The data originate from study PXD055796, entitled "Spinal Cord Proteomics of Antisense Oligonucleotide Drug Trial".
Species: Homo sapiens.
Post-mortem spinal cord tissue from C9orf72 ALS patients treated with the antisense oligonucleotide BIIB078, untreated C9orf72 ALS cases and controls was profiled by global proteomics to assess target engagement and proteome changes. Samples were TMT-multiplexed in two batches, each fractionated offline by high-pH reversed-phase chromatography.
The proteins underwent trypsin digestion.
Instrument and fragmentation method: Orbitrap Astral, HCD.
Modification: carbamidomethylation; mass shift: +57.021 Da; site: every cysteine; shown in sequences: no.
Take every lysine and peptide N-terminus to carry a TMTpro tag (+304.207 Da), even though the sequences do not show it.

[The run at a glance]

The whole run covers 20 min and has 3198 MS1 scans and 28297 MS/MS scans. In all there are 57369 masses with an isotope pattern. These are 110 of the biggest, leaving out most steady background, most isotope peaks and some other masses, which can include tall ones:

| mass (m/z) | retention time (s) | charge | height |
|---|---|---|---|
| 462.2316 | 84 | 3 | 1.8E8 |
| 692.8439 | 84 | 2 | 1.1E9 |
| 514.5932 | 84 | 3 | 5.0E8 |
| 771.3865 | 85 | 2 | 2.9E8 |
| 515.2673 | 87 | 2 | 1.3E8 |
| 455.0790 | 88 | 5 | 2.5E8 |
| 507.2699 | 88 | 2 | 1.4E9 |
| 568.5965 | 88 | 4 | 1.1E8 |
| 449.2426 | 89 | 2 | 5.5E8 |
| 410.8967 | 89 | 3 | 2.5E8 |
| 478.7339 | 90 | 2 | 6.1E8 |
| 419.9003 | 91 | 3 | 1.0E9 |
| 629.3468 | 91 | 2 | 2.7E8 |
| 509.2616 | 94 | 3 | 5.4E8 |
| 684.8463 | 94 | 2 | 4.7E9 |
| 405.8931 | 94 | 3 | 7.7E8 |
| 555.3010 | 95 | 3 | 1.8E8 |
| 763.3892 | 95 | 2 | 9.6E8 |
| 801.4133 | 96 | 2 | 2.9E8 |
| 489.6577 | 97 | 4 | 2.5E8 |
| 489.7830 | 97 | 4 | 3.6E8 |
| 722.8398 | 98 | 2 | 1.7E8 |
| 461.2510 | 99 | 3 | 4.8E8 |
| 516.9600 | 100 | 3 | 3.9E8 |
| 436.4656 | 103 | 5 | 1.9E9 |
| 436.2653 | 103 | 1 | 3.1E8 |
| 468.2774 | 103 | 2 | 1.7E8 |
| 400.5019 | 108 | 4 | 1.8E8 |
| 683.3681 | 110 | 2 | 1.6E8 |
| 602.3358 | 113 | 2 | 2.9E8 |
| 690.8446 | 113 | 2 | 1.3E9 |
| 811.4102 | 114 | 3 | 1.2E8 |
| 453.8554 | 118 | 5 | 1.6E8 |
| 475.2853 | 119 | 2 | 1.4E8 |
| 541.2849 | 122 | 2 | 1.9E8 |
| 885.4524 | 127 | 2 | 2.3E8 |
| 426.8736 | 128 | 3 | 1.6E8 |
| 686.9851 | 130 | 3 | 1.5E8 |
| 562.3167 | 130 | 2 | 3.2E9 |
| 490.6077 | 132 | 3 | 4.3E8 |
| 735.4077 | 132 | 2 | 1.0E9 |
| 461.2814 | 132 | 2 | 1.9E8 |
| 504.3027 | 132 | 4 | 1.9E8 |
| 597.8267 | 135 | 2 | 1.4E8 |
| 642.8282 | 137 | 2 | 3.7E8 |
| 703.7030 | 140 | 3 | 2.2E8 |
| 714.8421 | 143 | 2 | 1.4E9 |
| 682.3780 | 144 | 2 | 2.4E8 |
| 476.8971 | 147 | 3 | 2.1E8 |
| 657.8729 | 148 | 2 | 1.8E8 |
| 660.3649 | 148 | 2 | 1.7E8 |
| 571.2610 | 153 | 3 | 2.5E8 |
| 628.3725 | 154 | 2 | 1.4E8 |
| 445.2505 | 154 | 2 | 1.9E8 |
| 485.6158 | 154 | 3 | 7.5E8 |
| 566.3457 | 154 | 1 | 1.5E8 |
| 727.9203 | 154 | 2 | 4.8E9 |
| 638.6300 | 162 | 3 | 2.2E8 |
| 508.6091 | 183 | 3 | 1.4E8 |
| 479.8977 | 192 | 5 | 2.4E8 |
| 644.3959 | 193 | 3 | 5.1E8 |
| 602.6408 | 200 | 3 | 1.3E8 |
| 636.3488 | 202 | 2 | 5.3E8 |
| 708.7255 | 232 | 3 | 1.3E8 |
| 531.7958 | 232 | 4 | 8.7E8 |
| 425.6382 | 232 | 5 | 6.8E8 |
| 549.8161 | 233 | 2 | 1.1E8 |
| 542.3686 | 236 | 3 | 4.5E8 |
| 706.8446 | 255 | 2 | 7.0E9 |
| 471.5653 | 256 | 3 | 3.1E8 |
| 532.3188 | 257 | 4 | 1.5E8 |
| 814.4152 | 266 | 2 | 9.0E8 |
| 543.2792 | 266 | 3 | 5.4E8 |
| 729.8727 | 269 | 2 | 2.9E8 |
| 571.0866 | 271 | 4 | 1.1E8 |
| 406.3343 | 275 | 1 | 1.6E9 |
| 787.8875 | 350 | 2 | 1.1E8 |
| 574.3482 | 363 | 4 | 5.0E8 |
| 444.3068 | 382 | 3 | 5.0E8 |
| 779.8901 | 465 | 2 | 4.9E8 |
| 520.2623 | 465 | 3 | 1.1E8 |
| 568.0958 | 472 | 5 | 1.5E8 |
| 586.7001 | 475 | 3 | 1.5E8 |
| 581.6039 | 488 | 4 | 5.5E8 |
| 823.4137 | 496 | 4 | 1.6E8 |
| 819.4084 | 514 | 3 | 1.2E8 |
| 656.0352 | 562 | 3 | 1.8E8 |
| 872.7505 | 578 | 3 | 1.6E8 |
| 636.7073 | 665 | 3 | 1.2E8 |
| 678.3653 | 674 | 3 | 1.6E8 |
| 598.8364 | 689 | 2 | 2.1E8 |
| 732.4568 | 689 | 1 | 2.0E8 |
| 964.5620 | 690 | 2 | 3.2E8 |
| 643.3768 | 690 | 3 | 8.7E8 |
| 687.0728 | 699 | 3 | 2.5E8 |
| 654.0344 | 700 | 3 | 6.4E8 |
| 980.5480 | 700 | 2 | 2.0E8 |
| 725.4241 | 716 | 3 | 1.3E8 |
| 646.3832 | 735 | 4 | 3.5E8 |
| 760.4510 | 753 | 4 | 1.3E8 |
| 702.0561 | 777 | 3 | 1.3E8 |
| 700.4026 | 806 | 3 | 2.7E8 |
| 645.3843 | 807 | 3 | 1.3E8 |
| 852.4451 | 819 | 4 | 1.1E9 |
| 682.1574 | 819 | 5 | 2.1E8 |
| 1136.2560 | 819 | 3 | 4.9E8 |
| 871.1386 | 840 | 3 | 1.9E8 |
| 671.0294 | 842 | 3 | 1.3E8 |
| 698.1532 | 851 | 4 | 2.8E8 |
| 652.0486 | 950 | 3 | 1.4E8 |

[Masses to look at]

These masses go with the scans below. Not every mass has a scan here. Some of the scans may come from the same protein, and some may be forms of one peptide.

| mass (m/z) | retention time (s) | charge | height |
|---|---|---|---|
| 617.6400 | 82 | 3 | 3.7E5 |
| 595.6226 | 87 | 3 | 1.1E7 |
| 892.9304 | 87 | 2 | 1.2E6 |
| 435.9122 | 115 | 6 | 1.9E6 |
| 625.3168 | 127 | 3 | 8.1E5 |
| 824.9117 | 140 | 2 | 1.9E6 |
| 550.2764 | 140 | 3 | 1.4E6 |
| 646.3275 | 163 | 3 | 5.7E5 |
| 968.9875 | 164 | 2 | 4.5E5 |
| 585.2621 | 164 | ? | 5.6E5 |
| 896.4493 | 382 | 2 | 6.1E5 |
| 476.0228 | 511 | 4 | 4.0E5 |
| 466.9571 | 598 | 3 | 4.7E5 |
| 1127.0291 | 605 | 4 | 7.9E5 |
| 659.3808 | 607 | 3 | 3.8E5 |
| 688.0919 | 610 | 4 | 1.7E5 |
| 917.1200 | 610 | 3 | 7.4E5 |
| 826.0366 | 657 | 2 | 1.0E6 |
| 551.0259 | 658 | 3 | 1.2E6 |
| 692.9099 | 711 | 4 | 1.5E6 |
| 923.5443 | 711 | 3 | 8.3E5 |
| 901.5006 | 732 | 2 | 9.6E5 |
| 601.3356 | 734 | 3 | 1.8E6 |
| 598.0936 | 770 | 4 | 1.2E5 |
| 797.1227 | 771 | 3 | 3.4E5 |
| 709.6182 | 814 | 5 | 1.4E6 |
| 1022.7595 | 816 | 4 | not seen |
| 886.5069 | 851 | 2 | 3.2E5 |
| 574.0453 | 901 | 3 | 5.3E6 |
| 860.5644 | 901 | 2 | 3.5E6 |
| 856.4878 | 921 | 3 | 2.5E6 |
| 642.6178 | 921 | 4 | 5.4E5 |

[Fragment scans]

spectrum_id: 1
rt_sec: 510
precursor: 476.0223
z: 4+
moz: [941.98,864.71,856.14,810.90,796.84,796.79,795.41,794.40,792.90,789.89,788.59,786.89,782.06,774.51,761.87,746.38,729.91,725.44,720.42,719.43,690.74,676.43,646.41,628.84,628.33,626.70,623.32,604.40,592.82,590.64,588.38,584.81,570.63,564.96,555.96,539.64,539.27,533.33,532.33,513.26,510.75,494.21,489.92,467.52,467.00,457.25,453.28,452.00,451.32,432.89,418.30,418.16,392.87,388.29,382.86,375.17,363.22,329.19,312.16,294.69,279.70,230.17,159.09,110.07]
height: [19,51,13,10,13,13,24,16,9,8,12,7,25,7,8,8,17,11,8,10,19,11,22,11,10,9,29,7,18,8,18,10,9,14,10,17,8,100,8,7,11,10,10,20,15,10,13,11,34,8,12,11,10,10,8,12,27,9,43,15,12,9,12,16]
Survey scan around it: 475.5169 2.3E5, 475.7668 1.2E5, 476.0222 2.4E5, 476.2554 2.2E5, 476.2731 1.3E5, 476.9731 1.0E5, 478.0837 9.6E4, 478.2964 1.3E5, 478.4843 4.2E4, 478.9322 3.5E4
Likeliest peptide: LDIACWIHHK [0.99]
Assigned peaks:
- y1 +K, 451.32
- y2 +H, 588.38
- y2 2+, 294.69
- y3 +H, 725.44
- y3 2+, 363.22
- y6 2+ +CWI, 592.82
- y7 2+ +A, 628.33
- b1 +L, 418.30
- b2 +D, 533.33
- b3 +I, 646.41
- int ACW, 418.16
- imm H, 110.07
- imm W, 159.09
- y7 2+ M+1, 628.84

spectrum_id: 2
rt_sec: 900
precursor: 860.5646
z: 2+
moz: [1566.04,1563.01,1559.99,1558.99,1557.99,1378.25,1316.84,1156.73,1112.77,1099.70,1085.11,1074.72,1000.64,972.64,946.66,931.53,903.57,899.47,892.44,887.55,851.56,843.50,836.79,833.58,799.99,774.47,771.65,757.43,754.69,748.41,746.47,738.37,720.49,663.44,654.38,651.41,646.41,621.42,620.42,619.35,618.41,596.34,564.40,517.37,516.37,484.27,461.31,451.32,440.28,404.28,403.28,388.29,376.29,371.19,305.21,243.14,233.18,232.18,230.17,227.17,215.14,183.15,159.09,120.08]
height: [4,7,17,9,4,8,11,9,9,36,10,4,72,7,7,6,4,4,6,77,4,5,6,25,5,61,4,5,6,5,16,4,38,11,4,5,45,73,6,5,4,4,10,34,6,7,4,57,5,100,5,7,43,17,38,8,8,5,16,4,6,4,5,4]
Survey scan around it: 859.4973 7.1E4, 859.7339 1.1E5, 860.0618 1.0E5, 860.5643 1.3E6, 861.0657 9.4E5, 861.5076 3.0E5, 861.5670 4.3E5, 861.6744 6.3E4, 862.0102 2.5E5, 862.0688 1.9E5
Likeliest peptide: VIEQLLVGLK [0.99]
Assigned peaks:
- y1 +K, 451.32
- y2 +L, 564.40
- y3 +G, 621.42
- y4 +V, 720.49
- y5 +L, 833.58
- y6 +L, 946.66
- y7 +Q, 1074.72
- y9 +IE, 1316.84
- b1 +V, 404.28
- b2 +I, 517.37
- b3 +E, 646.41
- b4 +Q, 774.47
- b5 +L, 887.55
- b6 +L, 1000.64
- b7 +V, 1099.70
- b8 +G, 1156.73
- a1, 376.29
- a3, 618.41
- a4, 746.47
- a6, 972.64
- precursor-H2O 2+, 851.56
- int LL, 227.17
- int IEQ, 371.19
- int IEQL, 484.27
- intact tag, 305.21

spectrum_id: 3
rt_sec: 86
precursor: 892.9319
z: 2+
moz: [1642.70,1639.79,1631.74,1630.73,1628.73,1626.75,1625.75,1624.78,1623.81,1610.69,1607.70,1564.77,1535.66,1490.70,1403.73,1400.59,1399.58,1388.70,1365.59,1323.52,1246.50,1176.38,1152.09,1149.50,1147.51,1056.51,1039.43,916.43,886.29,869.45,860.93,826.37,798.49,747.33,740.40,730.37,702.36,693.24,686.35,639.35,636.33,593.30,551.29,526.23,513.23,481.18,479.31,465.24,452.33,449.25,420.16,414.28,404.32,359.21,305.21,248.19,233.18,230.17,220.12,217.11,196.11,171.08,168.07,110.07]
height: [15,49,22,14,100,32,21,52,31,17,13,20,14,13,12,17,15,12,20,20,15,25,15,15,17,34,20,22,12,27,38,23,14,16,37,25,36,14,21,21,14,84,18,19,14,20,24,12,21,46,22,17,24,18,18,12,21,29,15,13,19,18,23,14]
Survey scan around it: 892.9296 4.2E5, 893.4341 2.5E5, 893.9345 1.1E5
Likeliest peptide: CQHGEEECK [0.98]
Assigned peaks:
- y3 +ECK, 740.40
- y4 +E, 869.45
- b1 +C, 465.24
- b2 +Q, 593.30
- b3 +H, 730.37
- b5 +GE, 916.43
- a3, 702.36
- imm H, 110.07
- intact tag, 305.21

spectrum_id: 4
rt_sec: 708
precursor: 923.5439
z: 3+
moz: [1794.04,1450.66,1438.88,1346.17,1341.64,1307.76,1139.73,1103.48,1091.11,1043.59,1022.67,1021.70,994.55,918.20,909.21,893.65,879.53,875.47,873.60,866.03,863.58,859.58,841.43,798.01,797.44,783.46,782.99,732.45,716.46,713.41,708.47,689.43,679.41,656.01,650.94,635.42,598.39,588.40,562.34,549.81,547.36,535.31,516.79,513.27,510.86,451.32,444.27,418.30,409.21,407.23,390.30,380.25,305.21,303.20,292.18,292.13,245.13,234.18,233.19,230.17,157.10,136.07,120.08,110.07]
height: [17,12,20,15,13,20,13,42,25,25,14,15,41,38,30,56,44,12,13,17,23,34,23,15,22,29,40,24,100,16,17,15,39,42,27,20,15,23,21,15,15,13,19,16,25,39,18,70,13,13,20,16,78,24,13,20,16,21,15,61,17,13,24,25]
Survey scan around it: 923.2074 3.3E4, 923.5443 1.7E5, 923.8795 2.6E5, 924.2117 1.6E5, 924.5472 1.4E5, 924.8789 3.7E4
Likeliest peptide: LGIKPSINYYQVADFK [0.99]
Assigned peaks:
- y1 +K, 451.32
- y2 +F, 598.39
- y3 +D, 713.41
- y13 2+, 1091.11
- b1 +L, 418.30
- b3 +GI, 588.40
- b4 2+ +K, 510.86
- b8 2+, 716.46
- b9 2+ +Y, 798.01
- b10 2+ +Y, 879.53
- y6-NH3, 994.55
- a1, 390.30
- imm F, 120.08
- imm Y, 136.07
- intact tag, 305.21

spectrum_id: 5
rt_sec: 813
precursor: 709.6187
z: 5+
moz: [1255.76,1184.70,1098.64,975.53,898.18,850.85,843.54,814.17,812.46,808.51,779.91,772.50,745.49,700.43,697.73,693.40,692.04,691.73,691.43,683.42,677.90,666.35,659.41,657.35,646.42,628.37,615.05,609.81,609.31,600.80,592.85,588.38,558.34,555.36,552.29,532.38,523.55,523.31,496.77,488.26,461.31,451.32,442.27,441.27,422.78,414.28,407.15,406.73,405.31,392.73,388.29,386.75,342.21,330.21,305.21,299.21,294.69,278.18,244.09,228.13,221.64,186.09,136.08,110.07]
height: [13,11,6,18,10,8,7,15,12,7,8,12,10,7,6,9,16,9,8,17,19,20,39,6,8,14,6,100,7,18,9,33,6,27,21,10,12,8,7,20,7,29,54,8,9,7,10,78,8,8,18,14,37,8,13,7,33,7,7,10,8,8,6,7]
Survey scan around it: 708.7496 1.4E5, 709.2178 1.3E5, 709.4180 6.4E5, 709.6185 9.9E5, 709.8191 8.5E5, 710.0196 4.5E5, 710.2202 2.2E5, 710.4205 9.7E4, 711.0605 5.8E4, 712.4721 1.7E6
Likeliest peptide: unassigned

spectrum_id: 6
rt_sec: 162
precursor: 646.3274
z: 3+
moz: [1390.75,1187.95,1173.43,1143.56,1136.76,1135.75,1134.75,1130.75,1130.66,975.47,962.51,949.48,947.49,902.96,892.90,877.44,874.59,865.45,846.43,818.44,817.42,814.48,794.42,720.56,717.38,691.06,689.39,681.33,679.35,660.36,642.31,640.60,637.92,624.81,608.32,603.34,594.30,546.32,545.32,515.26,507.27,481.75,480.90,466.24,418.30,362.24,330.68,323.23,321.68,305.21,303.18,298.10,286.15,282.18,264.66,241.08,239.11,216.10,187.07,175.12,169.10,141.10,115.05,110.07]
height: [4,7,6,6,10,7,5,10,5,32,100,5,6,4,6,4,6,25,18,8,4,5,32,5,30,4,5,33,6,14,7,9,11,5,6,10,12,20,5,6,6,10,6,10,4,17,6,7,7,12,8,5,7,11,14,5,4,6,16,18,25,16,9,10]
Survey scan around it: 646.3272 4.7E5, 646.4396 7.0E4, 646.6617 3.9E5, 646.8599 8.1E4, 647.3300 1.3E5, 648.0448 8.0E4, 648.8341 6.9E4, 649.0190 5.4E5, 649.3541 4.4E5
Likeliest peptide: GPSGGGEEPALSQYQR [0.99]
Assigned peaks:
- y1 +R, 175.12
- y2 +Q, 303.18
- y3 +Y, 466.24
- y4 +Q, 594.30
- y5 +S, 681.33
- y6 +L, 794.42
- y7 +A, 865.45
- y8 +P, 962.51
- y8 2+, 481.75
- b1 +G, 362.24
- b3 +PS, 546.32
- b4 +G, 603.34
- b5 +G, 660.36
- b6 +G, 717.38
- b7 +E, 846.43
- b8 +E, 975.47
- b10 +PA, 1143.56
- y2-NH3, 286.15
- a6, 689.39
- a7, 818.44
- int GG, 115.05
- int PA-CO, 141.10
- int PA, 169.10
- int GE, 187.07
- int SQ, 216.10
- int PAL, 282.18
- intact tag, 305.21

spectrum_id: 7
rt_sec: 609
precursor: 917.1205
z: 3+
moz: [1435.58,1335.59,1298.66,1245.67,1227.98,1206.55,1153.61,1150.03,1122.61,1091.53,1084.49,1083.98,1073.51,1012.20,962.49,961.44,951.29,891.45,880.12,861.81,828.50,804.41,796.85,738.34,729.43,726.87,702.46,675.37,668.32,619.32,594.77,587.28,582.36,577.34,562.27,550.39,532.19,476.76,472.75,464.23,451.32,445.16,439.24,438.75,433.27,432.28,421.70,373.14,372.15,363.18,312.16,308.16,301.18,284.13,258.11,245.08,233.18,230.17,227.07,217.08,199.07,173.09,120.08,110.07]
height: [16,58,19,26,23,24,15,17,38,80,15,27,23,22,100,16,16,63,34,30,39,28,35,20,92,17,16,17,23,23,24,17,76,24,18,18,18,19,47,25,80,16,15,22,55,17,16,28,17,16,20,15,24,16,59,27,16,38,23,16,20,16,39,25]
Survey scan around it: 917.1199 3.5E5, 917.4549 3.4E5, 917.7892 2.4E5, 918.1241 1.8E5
Likeliest peptide: QQNESAEDEQELSEVFMK [0.99]
Assigned peaks:
- y1 +K, 451.32
- y2 +M, 582.36
- y3 +F, 729.43
- y4 +V, 828.50
- b1 +Q, 433.27
- b3 +QN, 675.37
- b4 +E, 804.41
- b5 +S, 891.45
- b6 +A, 962.49
- b7 +E, 1091.53
- b8 +D, 1206.55
- b9 +E, 1335.59
- y17-H2O 2+, 1150.03
- b7-H2O, 1073.51
- int ES-H2O, 199.07
- int ES, 217.08
- int ED-H2O, 227.07
- int ED, 245.08
- int EQ, 258.11
- int QNE, 372.15
- int DEQ, 373.14
- int AEDE, 445.16
- imm F, 120.08

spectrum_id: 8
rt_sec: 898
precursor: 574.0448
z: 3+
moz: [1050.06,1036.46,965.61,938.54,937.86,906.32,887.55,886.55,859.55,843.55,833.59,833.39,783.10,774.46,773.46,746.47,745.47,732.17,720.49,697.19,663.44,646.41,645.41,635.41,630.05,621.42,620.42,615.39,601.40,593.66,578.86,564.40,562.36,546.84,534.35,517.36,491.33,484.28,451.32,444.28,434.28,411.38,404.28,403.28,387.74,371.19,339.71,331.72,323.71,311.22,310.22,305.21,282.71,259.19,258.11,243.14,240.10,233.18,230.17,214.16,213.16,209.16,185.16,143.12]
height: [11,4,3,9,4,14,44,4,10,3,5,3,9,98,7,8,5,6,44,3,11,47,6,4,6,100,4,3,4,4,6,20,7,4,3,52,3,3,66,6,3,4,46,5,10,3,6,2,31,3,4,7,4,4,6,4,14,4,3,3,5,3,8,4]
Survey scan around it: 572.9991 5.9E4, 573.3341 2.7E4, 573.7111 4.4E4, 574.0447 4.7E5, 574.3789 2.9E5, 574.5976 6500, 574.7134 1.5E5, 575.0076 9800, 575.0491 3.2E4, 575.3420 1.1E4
The same neutral mass as scan 2, in a different charge state and at about the same time. Shared peaks include that scan's b3, b4, b5, y1, y2, y3, y4 and y5.
Likeliest peptide: VIEQLLVGLK [0.99]
Assigned peaks:
- y1 +K, 451.32
- y2 +L, 564.40
- y2 2+, 282.71
- y3 +G, 621.42
- y3 2+, 311.22
- y4 +V, 720.49
- y5 +L, 833.59
- b1 +V, 404.28
- b2 +I, 517.36
- b3 +E, 646.41
- b4 +Q, 774.46
- b5 +L, 887.55
- a4, 746.47
- a5, 859.55
- int LV-CO, 185.16
- int LV, 213.16
- int EQ-H2O, 240.10
- int IE, 243.14
- int EQ, 258.11
- int IEQ, 371.19
- int IEQL, 484.28
- intact tag, 305.21

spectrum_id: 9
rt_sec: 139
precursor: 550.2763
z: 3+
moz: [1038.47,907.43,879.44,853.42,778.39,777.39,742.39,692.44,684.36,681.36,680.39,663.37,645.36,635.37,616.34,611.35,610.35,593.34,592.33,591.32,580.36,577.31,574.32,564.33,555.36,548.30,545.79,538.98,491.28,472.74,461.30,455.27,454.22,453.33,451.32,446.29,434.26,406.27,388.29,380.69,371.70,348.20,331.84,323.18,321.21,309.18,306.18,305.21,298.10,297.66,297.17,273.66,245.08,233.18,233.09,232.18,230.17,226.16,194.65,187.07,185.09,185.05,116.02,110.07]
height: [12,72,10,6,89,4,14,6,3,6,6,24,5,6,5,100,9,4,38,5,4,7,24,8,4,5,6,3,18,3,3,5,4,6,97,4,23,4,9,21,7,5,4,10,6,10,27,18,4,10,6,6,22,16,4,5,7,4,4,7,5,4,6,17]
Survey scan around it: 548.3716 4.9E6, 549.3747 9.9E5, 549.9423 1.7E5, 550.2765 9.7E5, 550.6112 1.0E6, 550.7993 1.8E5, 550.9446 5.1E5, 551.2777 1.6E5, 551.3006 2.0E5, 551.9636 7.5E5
Likeliest peptide: EGTADEMCK [0.99]
Assigned peaks:
- y1 +K, 451.32
- y1 2+, 226.16
- y2 +C, 611.35
- y2 2+, 306.18
- y3 +M, 742.39
- y3 2+, 371.70
- b1 +E, 434.26
- b2 +G, 491.28
- b3 +T, 592.33
- b4 +A, 663.37
- b5 +D, 778.39
- b6 +E, 907.43
- b7 +M, 1038.47
- y2-H2O, 593.34
- y2-NH3 2+, 297.66
- y4-H2O, 853.42
- b3-H2O, 574.32
- b4-H2O, 645.36
- a3, 564.33
- a4, 635.37
- a6, 879.44
- int AD, 187.07
- int DE, 245.08
- intact tag, 305.21

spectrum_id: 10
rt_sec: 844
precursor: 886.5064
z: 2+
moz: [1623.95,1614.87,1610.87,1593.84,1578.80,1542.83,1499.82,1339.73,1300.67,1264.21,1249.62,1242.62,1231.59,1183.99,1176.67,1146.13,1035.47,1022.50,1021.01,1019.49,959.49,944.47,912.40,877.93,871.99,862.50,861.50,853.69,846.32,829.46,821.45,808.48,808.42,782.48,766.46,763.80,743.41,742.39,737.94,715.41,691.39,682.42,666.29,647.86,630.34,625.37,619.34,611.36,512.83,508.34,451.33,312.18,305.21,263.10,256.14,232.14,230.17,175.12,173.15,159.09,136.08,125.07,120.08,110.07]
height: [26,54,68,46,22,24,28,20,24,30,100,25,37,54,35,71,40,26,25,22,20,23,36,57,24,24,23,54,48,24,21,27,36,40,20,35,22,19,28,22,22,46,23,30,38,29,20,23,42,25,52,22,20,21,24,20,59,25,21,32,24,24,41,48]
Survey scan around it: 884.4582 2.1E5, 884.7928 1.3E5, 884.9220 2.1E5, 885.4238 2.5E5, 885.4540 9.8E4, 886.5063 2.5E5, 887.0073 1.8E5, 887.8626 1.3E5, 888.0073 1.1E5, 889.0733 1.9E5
Likeliest peptide: AGYFFSIPPSIIR [0.90]
Assigned peaks:
- y1 +R, 175.12
- y6, 682.42
- y10, 1176.67
- y11 +Y, 1339.73
- b4, 743.41
- b6-H2O, 959.49
- a4, 715.41
- imm F, 120.08
- imm Y, 136.08
- intact tag, 305.21

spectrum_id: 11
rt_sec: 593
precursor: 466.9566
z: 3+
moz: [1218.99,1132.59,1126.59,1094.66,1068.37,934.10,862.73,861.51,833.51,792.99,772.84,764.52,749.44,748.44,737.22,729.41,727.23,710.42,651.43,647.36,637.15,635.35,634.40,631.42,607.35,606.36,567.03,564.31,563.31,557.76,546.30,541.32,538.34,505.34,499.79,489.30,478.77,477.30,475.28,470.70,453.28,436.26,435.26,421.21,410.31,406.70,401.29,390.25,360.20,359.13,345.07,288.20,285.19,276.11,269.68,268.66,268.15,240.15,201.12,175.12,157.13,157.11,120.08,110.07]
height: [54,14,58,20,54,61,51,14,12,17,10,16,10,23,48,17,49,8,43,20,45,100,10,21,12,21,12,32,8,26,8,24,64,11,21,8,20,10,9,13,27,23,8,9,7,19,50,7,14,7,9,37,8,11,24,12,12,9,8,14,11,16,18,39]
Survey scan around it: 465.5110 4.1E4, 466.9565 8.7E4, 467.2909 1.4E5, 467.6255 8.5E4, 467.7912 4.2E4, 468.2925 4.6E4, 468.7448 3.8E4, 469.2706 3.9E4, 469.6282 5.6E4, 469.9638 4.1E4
Likeliest peptide: MQALLHIIR [0.99]
Assigned peaks:
- y1 +R, 175.12
- y2 +I, 288.20
- y3 +I, 401.29
- y4 +H, 538.34
- y4 2+, 269.68
- y5 +L, 651.43
- y6 +L, 764.52
- b1 +M, 436.26
- b2 +Q, 564.31
- b3 +A, 635.35
- b4 +L, 748.44
- b5 +L, 861.51
- b6 2+ +H, 499.79
- y1-H2O, 157.11
- y5-NH3, 634.40
- b2-H2O, 546.30
- b7-NH3, 1094.66
- a3, 607.35
- imm H, 110.07

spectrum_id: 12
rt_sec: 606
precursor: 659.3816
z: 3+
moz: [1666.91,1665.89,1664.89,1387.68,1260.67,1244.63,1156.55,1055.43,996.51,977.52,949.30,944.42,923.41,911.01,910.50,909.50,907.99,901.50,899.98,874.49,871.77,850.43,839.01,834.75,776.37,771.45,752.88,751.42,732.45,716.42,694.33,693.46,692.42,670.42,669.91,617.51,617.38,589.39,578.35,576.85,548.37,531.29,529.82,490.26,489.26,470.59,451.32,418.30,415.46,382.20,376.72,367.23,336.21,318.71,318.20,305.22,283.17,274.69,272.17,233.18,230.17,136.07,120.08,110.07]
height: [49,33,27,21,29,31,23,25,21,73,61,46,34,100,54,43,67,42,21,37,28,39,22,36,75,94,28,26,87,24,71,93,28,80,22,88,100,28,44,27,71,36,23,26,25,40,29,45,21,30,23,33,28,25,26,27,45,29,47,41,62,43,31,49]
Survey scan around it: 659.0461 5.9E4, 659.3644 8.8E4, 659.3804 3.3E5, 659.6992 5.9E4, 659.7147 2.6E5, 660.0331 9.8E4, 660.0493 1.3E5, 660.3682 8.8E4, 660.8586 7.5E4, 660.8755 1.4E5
Likeliest peptide: KFDGILGMAYPR [0.95]
Assigned peaks:
- y2 +PR, 272.17
- y6, 694.33
- y9 +GIL, 977.52
- y9 2+, 489.26
- b7 2+, 670.42
- b9 2+ +MA, 771.45
- b11 2+ +YP, 901.50
- b5-NH3 2+, 576.85
- imm F, 120.08
- imm Y, 136.07

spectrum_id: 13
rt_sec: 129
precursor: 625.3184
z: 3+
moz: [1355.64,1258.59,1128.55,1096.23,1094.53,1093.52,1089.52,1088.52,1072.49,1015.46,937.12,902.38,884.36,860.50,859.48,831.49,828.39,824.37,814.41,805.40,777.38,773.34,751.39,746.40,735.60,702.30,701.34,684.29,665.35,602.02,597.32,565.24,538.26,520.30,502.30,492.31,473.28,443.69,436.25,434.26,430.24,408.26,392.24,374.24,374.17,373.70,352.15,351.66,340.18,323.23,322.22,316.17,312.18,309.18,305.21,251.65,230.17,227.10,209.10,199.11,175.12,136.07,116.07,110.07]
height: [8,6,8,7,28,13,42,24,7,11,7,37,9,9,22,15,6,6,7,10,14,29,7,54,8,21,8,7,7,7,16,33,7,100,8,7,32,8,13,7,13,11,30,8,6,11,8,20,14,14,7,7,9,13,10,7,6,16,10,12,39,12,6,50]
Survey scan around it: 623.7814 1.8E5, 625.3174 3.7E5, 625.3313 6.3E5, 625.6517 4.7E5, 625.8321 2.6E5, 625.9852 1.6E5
Likeliest peptide: SQPELIEAHTCER [0.99]
Assigned peaks:
- y1 +R, 175.12
- y4 +TCE, 565.24
- y5 +H, 702.30
- y6 +A, 773.34
- y7 +E, 902.38
- y8 +I, 1015.46
- y9 +L, 1128.55
- b1 +S, 392.24
- b2 +Q, 520.30
- b4 +PE, 746.40
- b5 +L, 859.48
- y5-H2O, 684.29
- y7-H2O, 884.36
- b2-H2O, 502.30
- b11-NH3 2+, 777.38
- a2, 492.31
- a5, 831.49
- int PE-CO, 199.11
- int AH, 209.10
- int PE, 227.10
- int PEL, 340.18
- imm H, 110.07
- intact tag, 305.21

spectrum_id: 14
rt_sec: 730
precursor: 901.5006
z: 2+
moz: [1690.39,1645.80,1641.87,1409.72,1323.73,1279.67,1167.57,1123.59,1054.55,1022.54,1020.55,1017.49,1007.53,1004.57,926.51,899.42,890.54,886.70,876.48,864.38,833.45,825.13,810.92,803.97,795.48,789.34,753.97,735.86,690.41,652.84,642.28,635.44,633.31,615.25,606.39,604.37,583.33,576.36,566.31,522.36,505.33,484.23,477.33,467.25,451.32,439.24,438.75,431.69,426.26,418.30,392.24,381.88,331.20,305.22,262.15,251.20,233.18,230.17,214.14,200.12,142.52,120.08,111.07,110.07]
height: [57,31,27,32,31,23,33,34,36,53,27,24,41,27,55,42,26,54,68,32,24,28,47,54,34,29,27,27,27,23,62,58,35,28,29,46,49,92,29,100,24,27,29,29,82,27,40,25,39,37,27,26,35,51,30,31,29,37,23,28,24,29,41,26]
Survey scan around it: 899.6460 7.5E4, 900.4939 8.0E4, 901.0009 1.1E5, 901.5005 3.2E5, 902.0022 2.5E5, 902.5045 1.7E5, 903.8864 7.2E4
Likeliest peptide: SLANWMCLAK [0.99]
Assigned peaks:
- y1 +K, 451.32
- y2 +A, 522.36
- y3 +L, 635.44
- y4 +C, 795.48
- y5 +M, 926.51
- b1 +S, 392.24
- b2 +L, 505.33
- b3 +A, 576.36
- b4 +N, 690.41
- b5 +W, 876.48
- b6 +M, 1007.53
- b7 +C, 1167.57
- a2, 477.33

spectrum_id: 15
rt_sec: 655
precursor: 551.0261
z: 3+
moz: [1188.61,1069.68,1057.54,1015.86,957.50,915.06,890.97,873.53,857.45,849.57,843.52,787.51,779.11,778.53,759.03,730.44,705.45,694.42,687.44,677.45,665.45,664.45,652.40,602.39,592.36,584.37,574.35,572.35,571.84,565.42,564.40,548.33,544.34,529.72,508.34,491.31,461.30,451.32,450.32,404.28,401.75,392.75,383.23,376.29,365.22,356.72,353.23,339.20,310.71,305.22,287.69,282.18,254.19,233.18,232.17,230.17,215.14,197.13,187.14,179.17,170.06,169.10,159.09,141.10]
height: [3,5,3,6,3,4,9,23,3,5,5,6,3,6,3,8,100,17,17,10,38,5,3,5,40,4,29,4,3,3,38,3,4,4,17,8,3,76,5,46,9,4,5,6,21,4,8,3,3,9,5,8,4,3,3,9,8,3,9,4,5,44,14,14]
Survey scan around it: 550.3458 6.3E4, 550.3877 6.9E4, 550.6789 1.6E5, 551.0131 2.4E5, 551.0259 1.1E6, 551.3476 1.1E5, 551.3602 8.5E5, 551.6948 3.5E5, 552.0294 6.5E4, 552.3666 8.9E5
Likeliest peptide: VSTLPAITLK [0.99]
Assigned peaks:
- y1 +K, 451.32
- y2 +L, 564.40
- y3 +T, 665.45
- y4 +I, 778.53
- y5 +A, 849.57
- b1 +V, 404.28
- b2 +S, 491.31
- b3 +T, 592.36
- b4 +L, 705.45
- b6 +PA, 873.53
- b3-H2O, 574.35
- b4-H2O, 687.44
- a1, 376.29
- a4, 677.45
- int PA-CO, 141.10
- int PA, 169.10
- int TL-CO, 187.14
- int TL, 215.14
- int LPA, 282.18
- int TLPA, 383.23
- intact tag, 305.22

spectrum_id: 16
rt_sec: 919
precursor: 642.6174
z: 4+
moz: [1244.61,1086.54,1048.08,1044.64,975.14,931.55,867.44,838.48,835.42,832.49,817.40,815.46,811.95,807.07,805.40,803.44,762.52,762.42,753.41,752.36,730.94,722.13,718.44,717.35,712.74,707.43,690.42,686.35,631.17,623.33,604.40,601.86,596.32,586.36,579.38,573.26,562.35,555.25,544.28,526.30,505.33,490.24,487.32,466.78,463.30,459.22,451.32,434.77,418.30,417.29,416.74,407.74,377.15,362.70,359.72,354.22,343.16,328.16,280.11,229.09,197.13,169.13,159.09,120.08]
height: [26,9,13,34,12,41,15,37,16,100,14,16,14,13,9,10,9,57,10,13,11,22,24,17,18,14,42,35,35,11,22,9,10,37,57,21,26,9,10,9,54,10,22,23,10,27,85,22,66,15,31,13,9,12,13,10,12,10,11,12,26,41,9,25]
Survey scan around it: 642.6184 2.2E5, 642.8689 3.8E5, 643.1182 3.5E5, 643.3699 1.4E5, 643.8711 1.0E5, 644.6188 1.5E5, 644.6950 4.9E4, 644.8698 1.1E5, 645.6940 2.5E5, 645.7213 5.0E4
Likeliest peptide: ISVNNVLPVFDNLMQQK [0.99]
Assigned peaks:
- y1 +K, 451.32
- y2 +Q, 579.38
- y3 +Q, 707.43
- y3 2+, 354.22
- y4 +M, 838.48
- y10 2+, 762.42
- b1 +I, 418.30
- b2 +S, 505.33
- b3 +V, 604.40
- b4 +N, 718.44
- b5 +N, 832.49
- b6 +V, 931.55
- b7 +L, 1044.64
- y2-NH3, 562.35
- y3-NH3, 690.42
- y10-H2O 2+, 753.41
- b2-H2O, 487.32
- b5-NH3, 815.46
- int PV-CO, 169.13
- int PV, 197.13
- int NN, 229.09
- int VNN, 328.16
- int DNL, 343.16
- int FDN, 377.15
- int PVFD, 459.22
- int PVFDN, 573.26
- int PVFDNL, 686.35
- imm F, 120.08

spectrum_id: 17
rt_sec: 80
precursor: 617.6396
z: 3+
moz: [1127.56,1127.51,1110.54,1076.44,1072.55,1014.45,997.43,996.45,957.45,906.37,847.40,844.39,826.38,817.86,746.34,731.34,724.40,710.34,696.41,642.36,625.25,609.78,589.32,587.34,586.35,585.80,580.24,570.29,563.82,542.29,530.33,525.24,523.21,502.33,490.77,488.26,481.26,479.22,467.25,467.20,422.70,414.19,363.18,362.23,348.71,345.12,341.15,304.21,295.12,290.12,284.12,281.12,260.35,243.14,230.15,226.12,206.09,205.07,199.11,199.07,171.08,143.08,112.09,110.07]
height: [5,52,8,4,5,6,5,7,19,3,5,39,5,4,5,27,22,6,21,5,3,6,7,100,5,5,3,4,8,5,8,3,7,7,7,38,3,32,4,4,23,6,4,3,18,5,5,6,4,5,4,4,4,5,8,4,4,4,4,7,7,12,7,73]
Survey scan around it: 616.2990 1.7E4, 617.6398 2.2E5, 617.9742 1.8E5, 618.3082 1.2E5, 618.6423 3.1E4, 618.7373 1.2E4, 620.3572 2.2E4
Likeliest peptide: GPAGHP[Oxidation]GP[Oxidation]P[Oxidation]GADGAQGR [0.90]
Assigned peaks:
- y5, 488.26
- y8 +GAD, 731.34
- y9 +P[Oxidation], 844.39
- y9 2+, 422.70
- y10 +P[Oxidation], 957.45
- y10 2+, 479.22
- y11 +G, 1014.45
- y12 +P[Oxidation], 1127.51
- b1 +G, 362.23
- b3 +PA, 530.33
- b4 +G, 587.34
- b5 +H, 724.40
- y9-H2O, 826.38
- y9-NH3 2+, 414.19
- y11-H2O, 996.45
- y11-NH3, 997.43
- a3, 502.33
- a5, 696.41
- int P[Oxidation]G-CO, 143.08
- int P[Oxidation]G, 171.08
- int PAG, 226.12
- int P[Oxidation]GP[Oxidation], 284.12
- int GP[Oxidation]P[Oxidation]G, 341.15
- int PAGH, 363.18
- imm H, 110.07
- imm R-NH3, 112.09

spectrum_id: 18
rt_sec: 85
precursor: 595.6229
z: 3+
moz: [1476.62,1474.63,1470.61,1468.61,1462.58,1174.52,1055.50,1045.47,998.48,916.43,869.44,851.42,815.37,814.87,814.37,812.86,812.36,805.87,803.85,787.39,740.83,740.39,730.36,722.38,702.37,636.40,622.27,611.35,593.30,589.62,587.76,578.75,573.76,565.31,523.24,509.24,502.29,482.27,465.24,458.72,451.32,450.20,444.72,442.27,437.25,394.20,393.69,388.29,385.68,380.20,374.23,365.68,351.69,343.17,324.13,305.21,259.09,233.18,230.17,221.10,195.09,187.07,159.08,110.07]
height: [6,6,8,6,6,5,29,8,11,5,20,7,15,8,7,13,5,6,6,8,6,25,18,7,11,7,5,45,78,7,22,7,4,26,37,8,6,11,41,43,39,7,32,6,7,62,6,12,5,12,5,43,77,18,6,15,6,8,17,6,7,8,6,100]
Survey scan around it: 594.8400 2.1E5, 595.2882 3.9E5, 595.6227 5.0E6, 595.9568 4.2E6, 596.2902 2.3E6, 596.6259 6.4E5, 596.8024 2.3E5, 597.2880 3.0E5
Same neutral mass as scan 3, in a different charge state and at about the same time. Recurring here: that scan's b1, b2, b3, b5, y3 and y4.
Likeliest peptide: CQHGEEECK [0.99]
Assigned peaks:
- y1 +K, 451.32
- y2 +C, 611.35
- y3 +E, 740.39
- y4 +E, 869.44
- y5 +E, 998.48
- y6 +G, 1055.50
- b1 +C, 465.24
- b2 +Q, 593.30
- b3 +H, 730.36
- b3 2+, 365.68
- b4 +G, 787.39
- b4 2+, 394.20
- b5 +E, 916.43
- b5 2+, 458.72
- b6 +E, 1045.47
- b6 2+, 523.24
- b7 +E, 1174.52
- b7 2+, 587.76
- y3-H2O, 722.38
- y4-H2O, 851.42
- b4-NH3 2+, 385.68
- b5-NH3 2+, 450.20
- b7-H2O 2+, 578.75
- a1, 437.25
- a2, 565.31
- a3, 702.37
- precursor-H2O 3+, 589.62
- int GE-CO, 159.08
- int GE, 187.07
- int HG, 195.09
- int EE, 259.09
- int HGE, 324.13
- imm H, 110.07
- intact tag, 305.21

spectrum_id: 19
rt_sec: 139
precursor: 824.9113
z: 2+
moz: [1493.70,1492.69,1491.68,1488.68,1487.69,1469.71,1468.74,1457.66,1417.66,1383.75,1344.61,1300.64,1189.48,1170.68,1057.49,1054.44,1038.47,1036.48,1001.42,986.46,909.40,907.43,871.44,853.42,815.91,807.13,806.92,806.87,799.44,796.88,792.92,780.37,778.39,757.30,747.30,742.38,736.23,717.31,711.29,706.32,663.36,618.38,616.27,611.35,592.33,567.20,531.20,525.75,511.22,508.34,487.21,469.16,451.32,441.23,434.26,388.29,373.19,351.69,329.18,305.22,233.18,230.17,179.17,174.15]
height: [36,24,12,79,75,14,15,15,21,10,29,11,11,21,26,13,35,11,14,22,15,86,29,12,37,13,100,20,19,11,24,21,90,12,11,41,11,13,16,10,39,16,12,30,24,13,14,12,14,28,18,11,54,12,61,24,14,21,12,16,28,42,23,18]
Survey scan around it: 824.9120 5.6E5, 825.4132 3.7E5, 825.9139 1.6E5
Same neutral mass as scan 9, in a different charge state and at about the same time. Recurring here: that scan's b1, b4, b5, b6, b7, y1, y2 and y3.
Likeliest peptide: EGTADEMCK [0.99]
Assigned peaks:
- y1 +K, 451.32
- y2 +C, 611.35
- y3 +M, 742.38
- y5 +DE, 986.46
- y6 +A, 1057.49
- b1 +E, 434.26
- b4 +GTA, 663.36
- b5 +D, 778.39
- b6 +E, 907.43
- b7 +M, 1038.47
- y4-H2O, 853.42
- precursor-H2O 2+, 815.91

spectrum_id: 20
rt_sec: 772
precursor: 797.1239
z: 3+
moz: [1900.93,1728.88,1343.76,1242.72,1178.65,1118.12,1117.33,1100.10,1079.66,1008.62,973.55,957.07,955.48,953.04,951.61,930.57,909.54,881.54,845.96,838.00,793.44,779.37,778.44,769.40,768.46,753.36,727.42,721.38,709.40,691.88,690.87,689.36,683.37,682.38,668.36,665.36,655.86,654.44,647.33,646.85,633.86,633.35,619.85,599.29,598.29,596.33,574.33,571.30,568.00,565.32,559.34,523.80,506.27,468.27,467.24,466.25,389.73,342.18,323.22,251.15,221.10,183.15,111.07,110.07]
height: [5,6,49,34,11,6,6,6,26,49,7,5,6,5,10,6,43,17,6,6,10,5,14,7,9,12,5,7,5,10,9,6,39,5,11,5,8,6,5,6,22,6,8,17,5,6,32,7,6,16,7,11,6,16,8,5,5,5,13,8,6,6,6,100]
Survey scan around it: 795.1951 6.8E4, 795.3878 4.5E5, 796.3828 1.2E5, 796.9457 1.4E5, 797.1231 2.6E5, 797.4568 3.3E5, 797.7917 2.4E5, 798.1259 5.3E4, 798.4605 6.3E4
Likeliest peptide: YGASLLHTYAGPSLLVLGPR [0.99]
Assigned peaks:
- y6, 654.44
- y9 +PSL, 951.61
- y10 +G, 1008.62
- y11 +A, 1079.66
- y12 +Y, 1242.72
- y13 +T, 1343.76
- b1 +Y, 468.27
- b3 +GA, 596.33
- b4 +S, 683.37
- b6 +LL, 909.54
- b7 2+ +H, 523.80
- b8 2+ +T, 574.33
- b9 2+ +Y, 655.86
- y19-NH3 2+, 953.04
- b4-H2O, 665.36
- b5-H2O, 778.44
- b8-H2O 2+, 565.32
- b9-H2O 2+, 646.85
- b10-H2O 2+, 682.38
- a6, 881.54
- int LH, 251.15
- imm H, 110.07

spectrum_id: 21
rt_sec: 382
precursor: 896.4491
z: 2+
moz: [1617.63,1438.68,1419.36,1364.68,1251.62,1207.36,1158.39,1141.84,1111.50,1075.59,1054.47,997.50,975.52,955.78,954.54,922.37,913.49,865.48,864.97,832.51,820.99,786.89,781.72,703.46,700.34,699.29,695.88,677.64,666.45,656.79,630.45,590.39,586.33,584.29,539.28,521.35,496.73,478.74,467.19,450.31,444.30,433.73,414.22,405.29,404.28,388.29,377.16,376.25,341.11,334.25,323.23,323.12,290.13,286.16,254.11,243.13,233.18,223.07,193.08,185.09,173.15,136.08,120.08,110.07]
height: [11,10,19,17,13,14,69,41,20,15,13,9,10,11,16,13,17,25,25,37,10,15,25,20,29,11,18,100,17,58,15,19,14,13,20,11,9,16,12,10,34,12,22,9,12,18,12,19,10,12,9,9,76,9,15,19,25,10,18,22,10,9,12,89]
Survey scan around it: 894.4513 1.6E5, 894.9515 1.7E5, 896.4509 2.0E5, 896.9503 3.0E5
Likeliest peptide: ATLLEDQQDPSPSS [0.99]
Assigned peaks:
- y2 +SS, 193.08
- y3 +P, 290.13
- y4 +S, 377.16
- b1 +A, 376.25
- b4 +TLL, 703.46
- b5 +E, 832.51
- b7 +DQ, 1075.59
- y7-H2O, 699.29

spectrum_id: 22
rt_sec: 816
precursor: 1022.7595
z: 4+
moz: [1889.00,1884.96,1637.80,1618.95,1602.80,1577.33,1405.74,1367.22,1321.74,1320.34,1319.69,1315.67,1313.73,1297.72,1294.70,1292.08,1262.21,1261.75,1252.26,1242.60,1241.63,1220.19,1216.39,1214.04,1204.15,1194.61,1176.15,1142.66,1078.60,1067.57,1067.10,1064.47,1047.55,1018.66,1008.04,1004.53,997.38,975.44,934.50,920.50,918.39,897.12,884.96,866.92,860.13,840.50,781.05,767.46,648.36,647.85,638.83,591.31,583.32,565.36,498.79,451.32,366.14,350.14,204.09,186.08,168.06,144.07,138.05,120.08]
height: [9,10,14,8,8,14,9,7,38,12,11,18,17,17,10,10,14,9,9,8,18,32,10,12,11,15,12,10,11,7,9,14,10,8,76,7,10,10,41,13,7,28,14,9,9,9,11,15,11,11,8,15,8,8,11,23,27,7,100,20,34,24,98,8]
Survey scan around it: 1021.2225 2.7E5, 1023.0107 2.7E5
Likeliest peptide: FAMLANNNLQILNINK plus an N-glycan near 1648 Da; its composition is open, taking the precursor as the M+1 isotope peak [0.90]
Assigned peaks:
- y1 +K, 451.32
- y2 +N, 565.36
- y6, 1018.66
- b4, 767.46
- b6-H2O, 934.50
- HexNAc fragment oxonium, 138.05
- HexNAc fragment oxonium, 144.07
- HexNAc-2H2O oxonium, 168.06
- HexNAc-H2O oxonium, 186.08
- HexNAc oxonium, 204.09
- HexHexNAc oxonium, 366.14
- Y0 2+, 1220.19
- Y1 2+, 1321.74
- imm F, 120.08

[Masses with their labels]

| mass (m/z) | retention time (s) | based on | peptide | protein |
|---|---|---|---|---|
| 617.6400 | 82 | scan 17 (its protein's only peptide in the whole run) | GPAGHP[Oxidation]GP[Oxidation]P[Oxidation]GADGAQGR | COL5A3 (rests on one peptide) |
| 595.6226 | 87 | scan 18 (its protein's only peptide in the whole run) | CQHGEEECK | IFI30 (rests on one peptide) |
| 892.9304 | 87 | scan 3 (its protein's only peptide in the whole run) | CQHGEEECK | IFI30 (rests on one peptide) |
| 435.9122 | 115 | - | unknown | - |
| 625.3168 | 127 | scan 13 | SQPELIEAHTCER | TBCD |
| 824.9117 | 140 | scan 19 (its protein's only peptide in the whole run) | EGTADEMCK | HAGH (rests on one peptide) |
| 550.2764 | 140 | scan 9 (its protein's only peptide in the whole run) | EGTADEMCK | HAGH (rests on one peptide) |
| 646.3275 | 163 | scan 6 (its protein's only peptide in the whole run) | GPSGGGEEPALSQYQR | NUP88 (rests on one peptide) |
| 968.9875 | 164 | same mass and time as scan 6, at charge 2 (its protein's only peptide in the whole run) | GPSGGGEEPALSQYQR | NUP88 (rests on one peptide) |
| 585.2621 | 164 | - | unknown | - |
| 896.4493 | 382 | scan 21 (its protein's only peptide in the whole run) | ATLLEDQQDPSPSS | EML4 (rests on one peptide) |
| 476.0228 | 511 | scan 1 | LDIACWIHHK | CTSD |
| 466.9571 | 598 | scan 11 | MQALLHIIR | IPO7 |
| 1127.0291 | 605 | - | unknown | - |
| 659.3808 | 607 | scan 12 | KFDGILGMAYPR | CTSD |
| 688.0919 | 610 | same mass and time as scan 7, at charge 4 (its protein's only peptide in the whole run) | QQNESAEDEQELSEVFMK | POLR2D (rests on one peptide) |
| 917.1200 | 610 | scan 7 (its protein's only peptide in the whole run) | QQNESAEDEQELSEVFMK | POLR2D (rests on one peptide) |
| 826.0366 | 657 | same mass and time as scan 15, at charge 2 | VSTLPAITLK | CTSD |
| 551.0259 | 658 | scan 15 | VSTLPAITLK | CTSD |
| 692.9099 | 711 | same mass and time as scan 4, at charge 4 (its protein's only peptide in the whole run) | LGIKPSINYYQVADFK | RNASET2 (rests on one peptide) |
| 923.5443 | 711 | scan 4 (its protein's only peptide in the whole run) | LGIKPSINYYQVADFK | RNASET2 (rests on one peptide) |
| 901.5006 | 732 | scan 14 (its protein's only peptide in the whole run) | SLANWMCLAK | LYZ (rests on one peptide) |
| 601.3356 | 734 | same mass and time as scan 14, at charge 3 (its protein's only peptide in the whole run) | SLANWMCLAK | LYZ (rests on one peptide) |
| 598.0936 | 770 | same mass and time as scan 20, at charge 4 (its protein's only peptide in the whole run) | YGASLLHTYAGPSLLVLGPR | MYO18A (rests on one peptide) |
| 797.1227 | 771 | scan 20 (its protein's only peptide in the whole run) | YGASLLHTYAGPSLLVLGPR | MYO18A (rests on one peptide) |
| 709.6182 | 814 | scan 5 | unknown | - |
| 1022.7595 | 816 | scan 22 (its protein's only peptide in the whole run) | FAMLANNNLQILNINK carrying about 1648 Da of N-glycan of unsettled composition, taking the precursor as the M+1 isotope peak | NCAM2 (rests on one peptide) |
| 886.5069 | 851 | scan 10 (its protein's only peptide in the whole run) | AGYFFSIPPSIIR | TATDN3 (rests on one peptide) |
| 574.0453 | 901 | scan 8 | VIEQLLVGLK | TBCD |
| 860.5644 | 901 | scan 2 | VIEQLLVGLK | TBCD |
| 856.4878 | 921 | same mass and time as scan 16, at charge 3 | ISVNNVLPVFDNLMQQK | CTSD |
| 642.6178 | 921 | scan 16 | ISVNNVLPVFDNLMQQK | CTSD |

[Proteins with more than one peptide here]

- Scans 1, 12, 15 and 16: 4 peptides of Cathepsin D (CTSD, P07339). These scans cover residues 113-122, 194-222 and 332-341 of its 412 residues.
- Scans 2, 8 and 13: 2 peptides of Tubulin-specific chaperone D (TBCD, Q9BTW9). These scans cover residues 361-370 and 889-901 of its 1192 residues.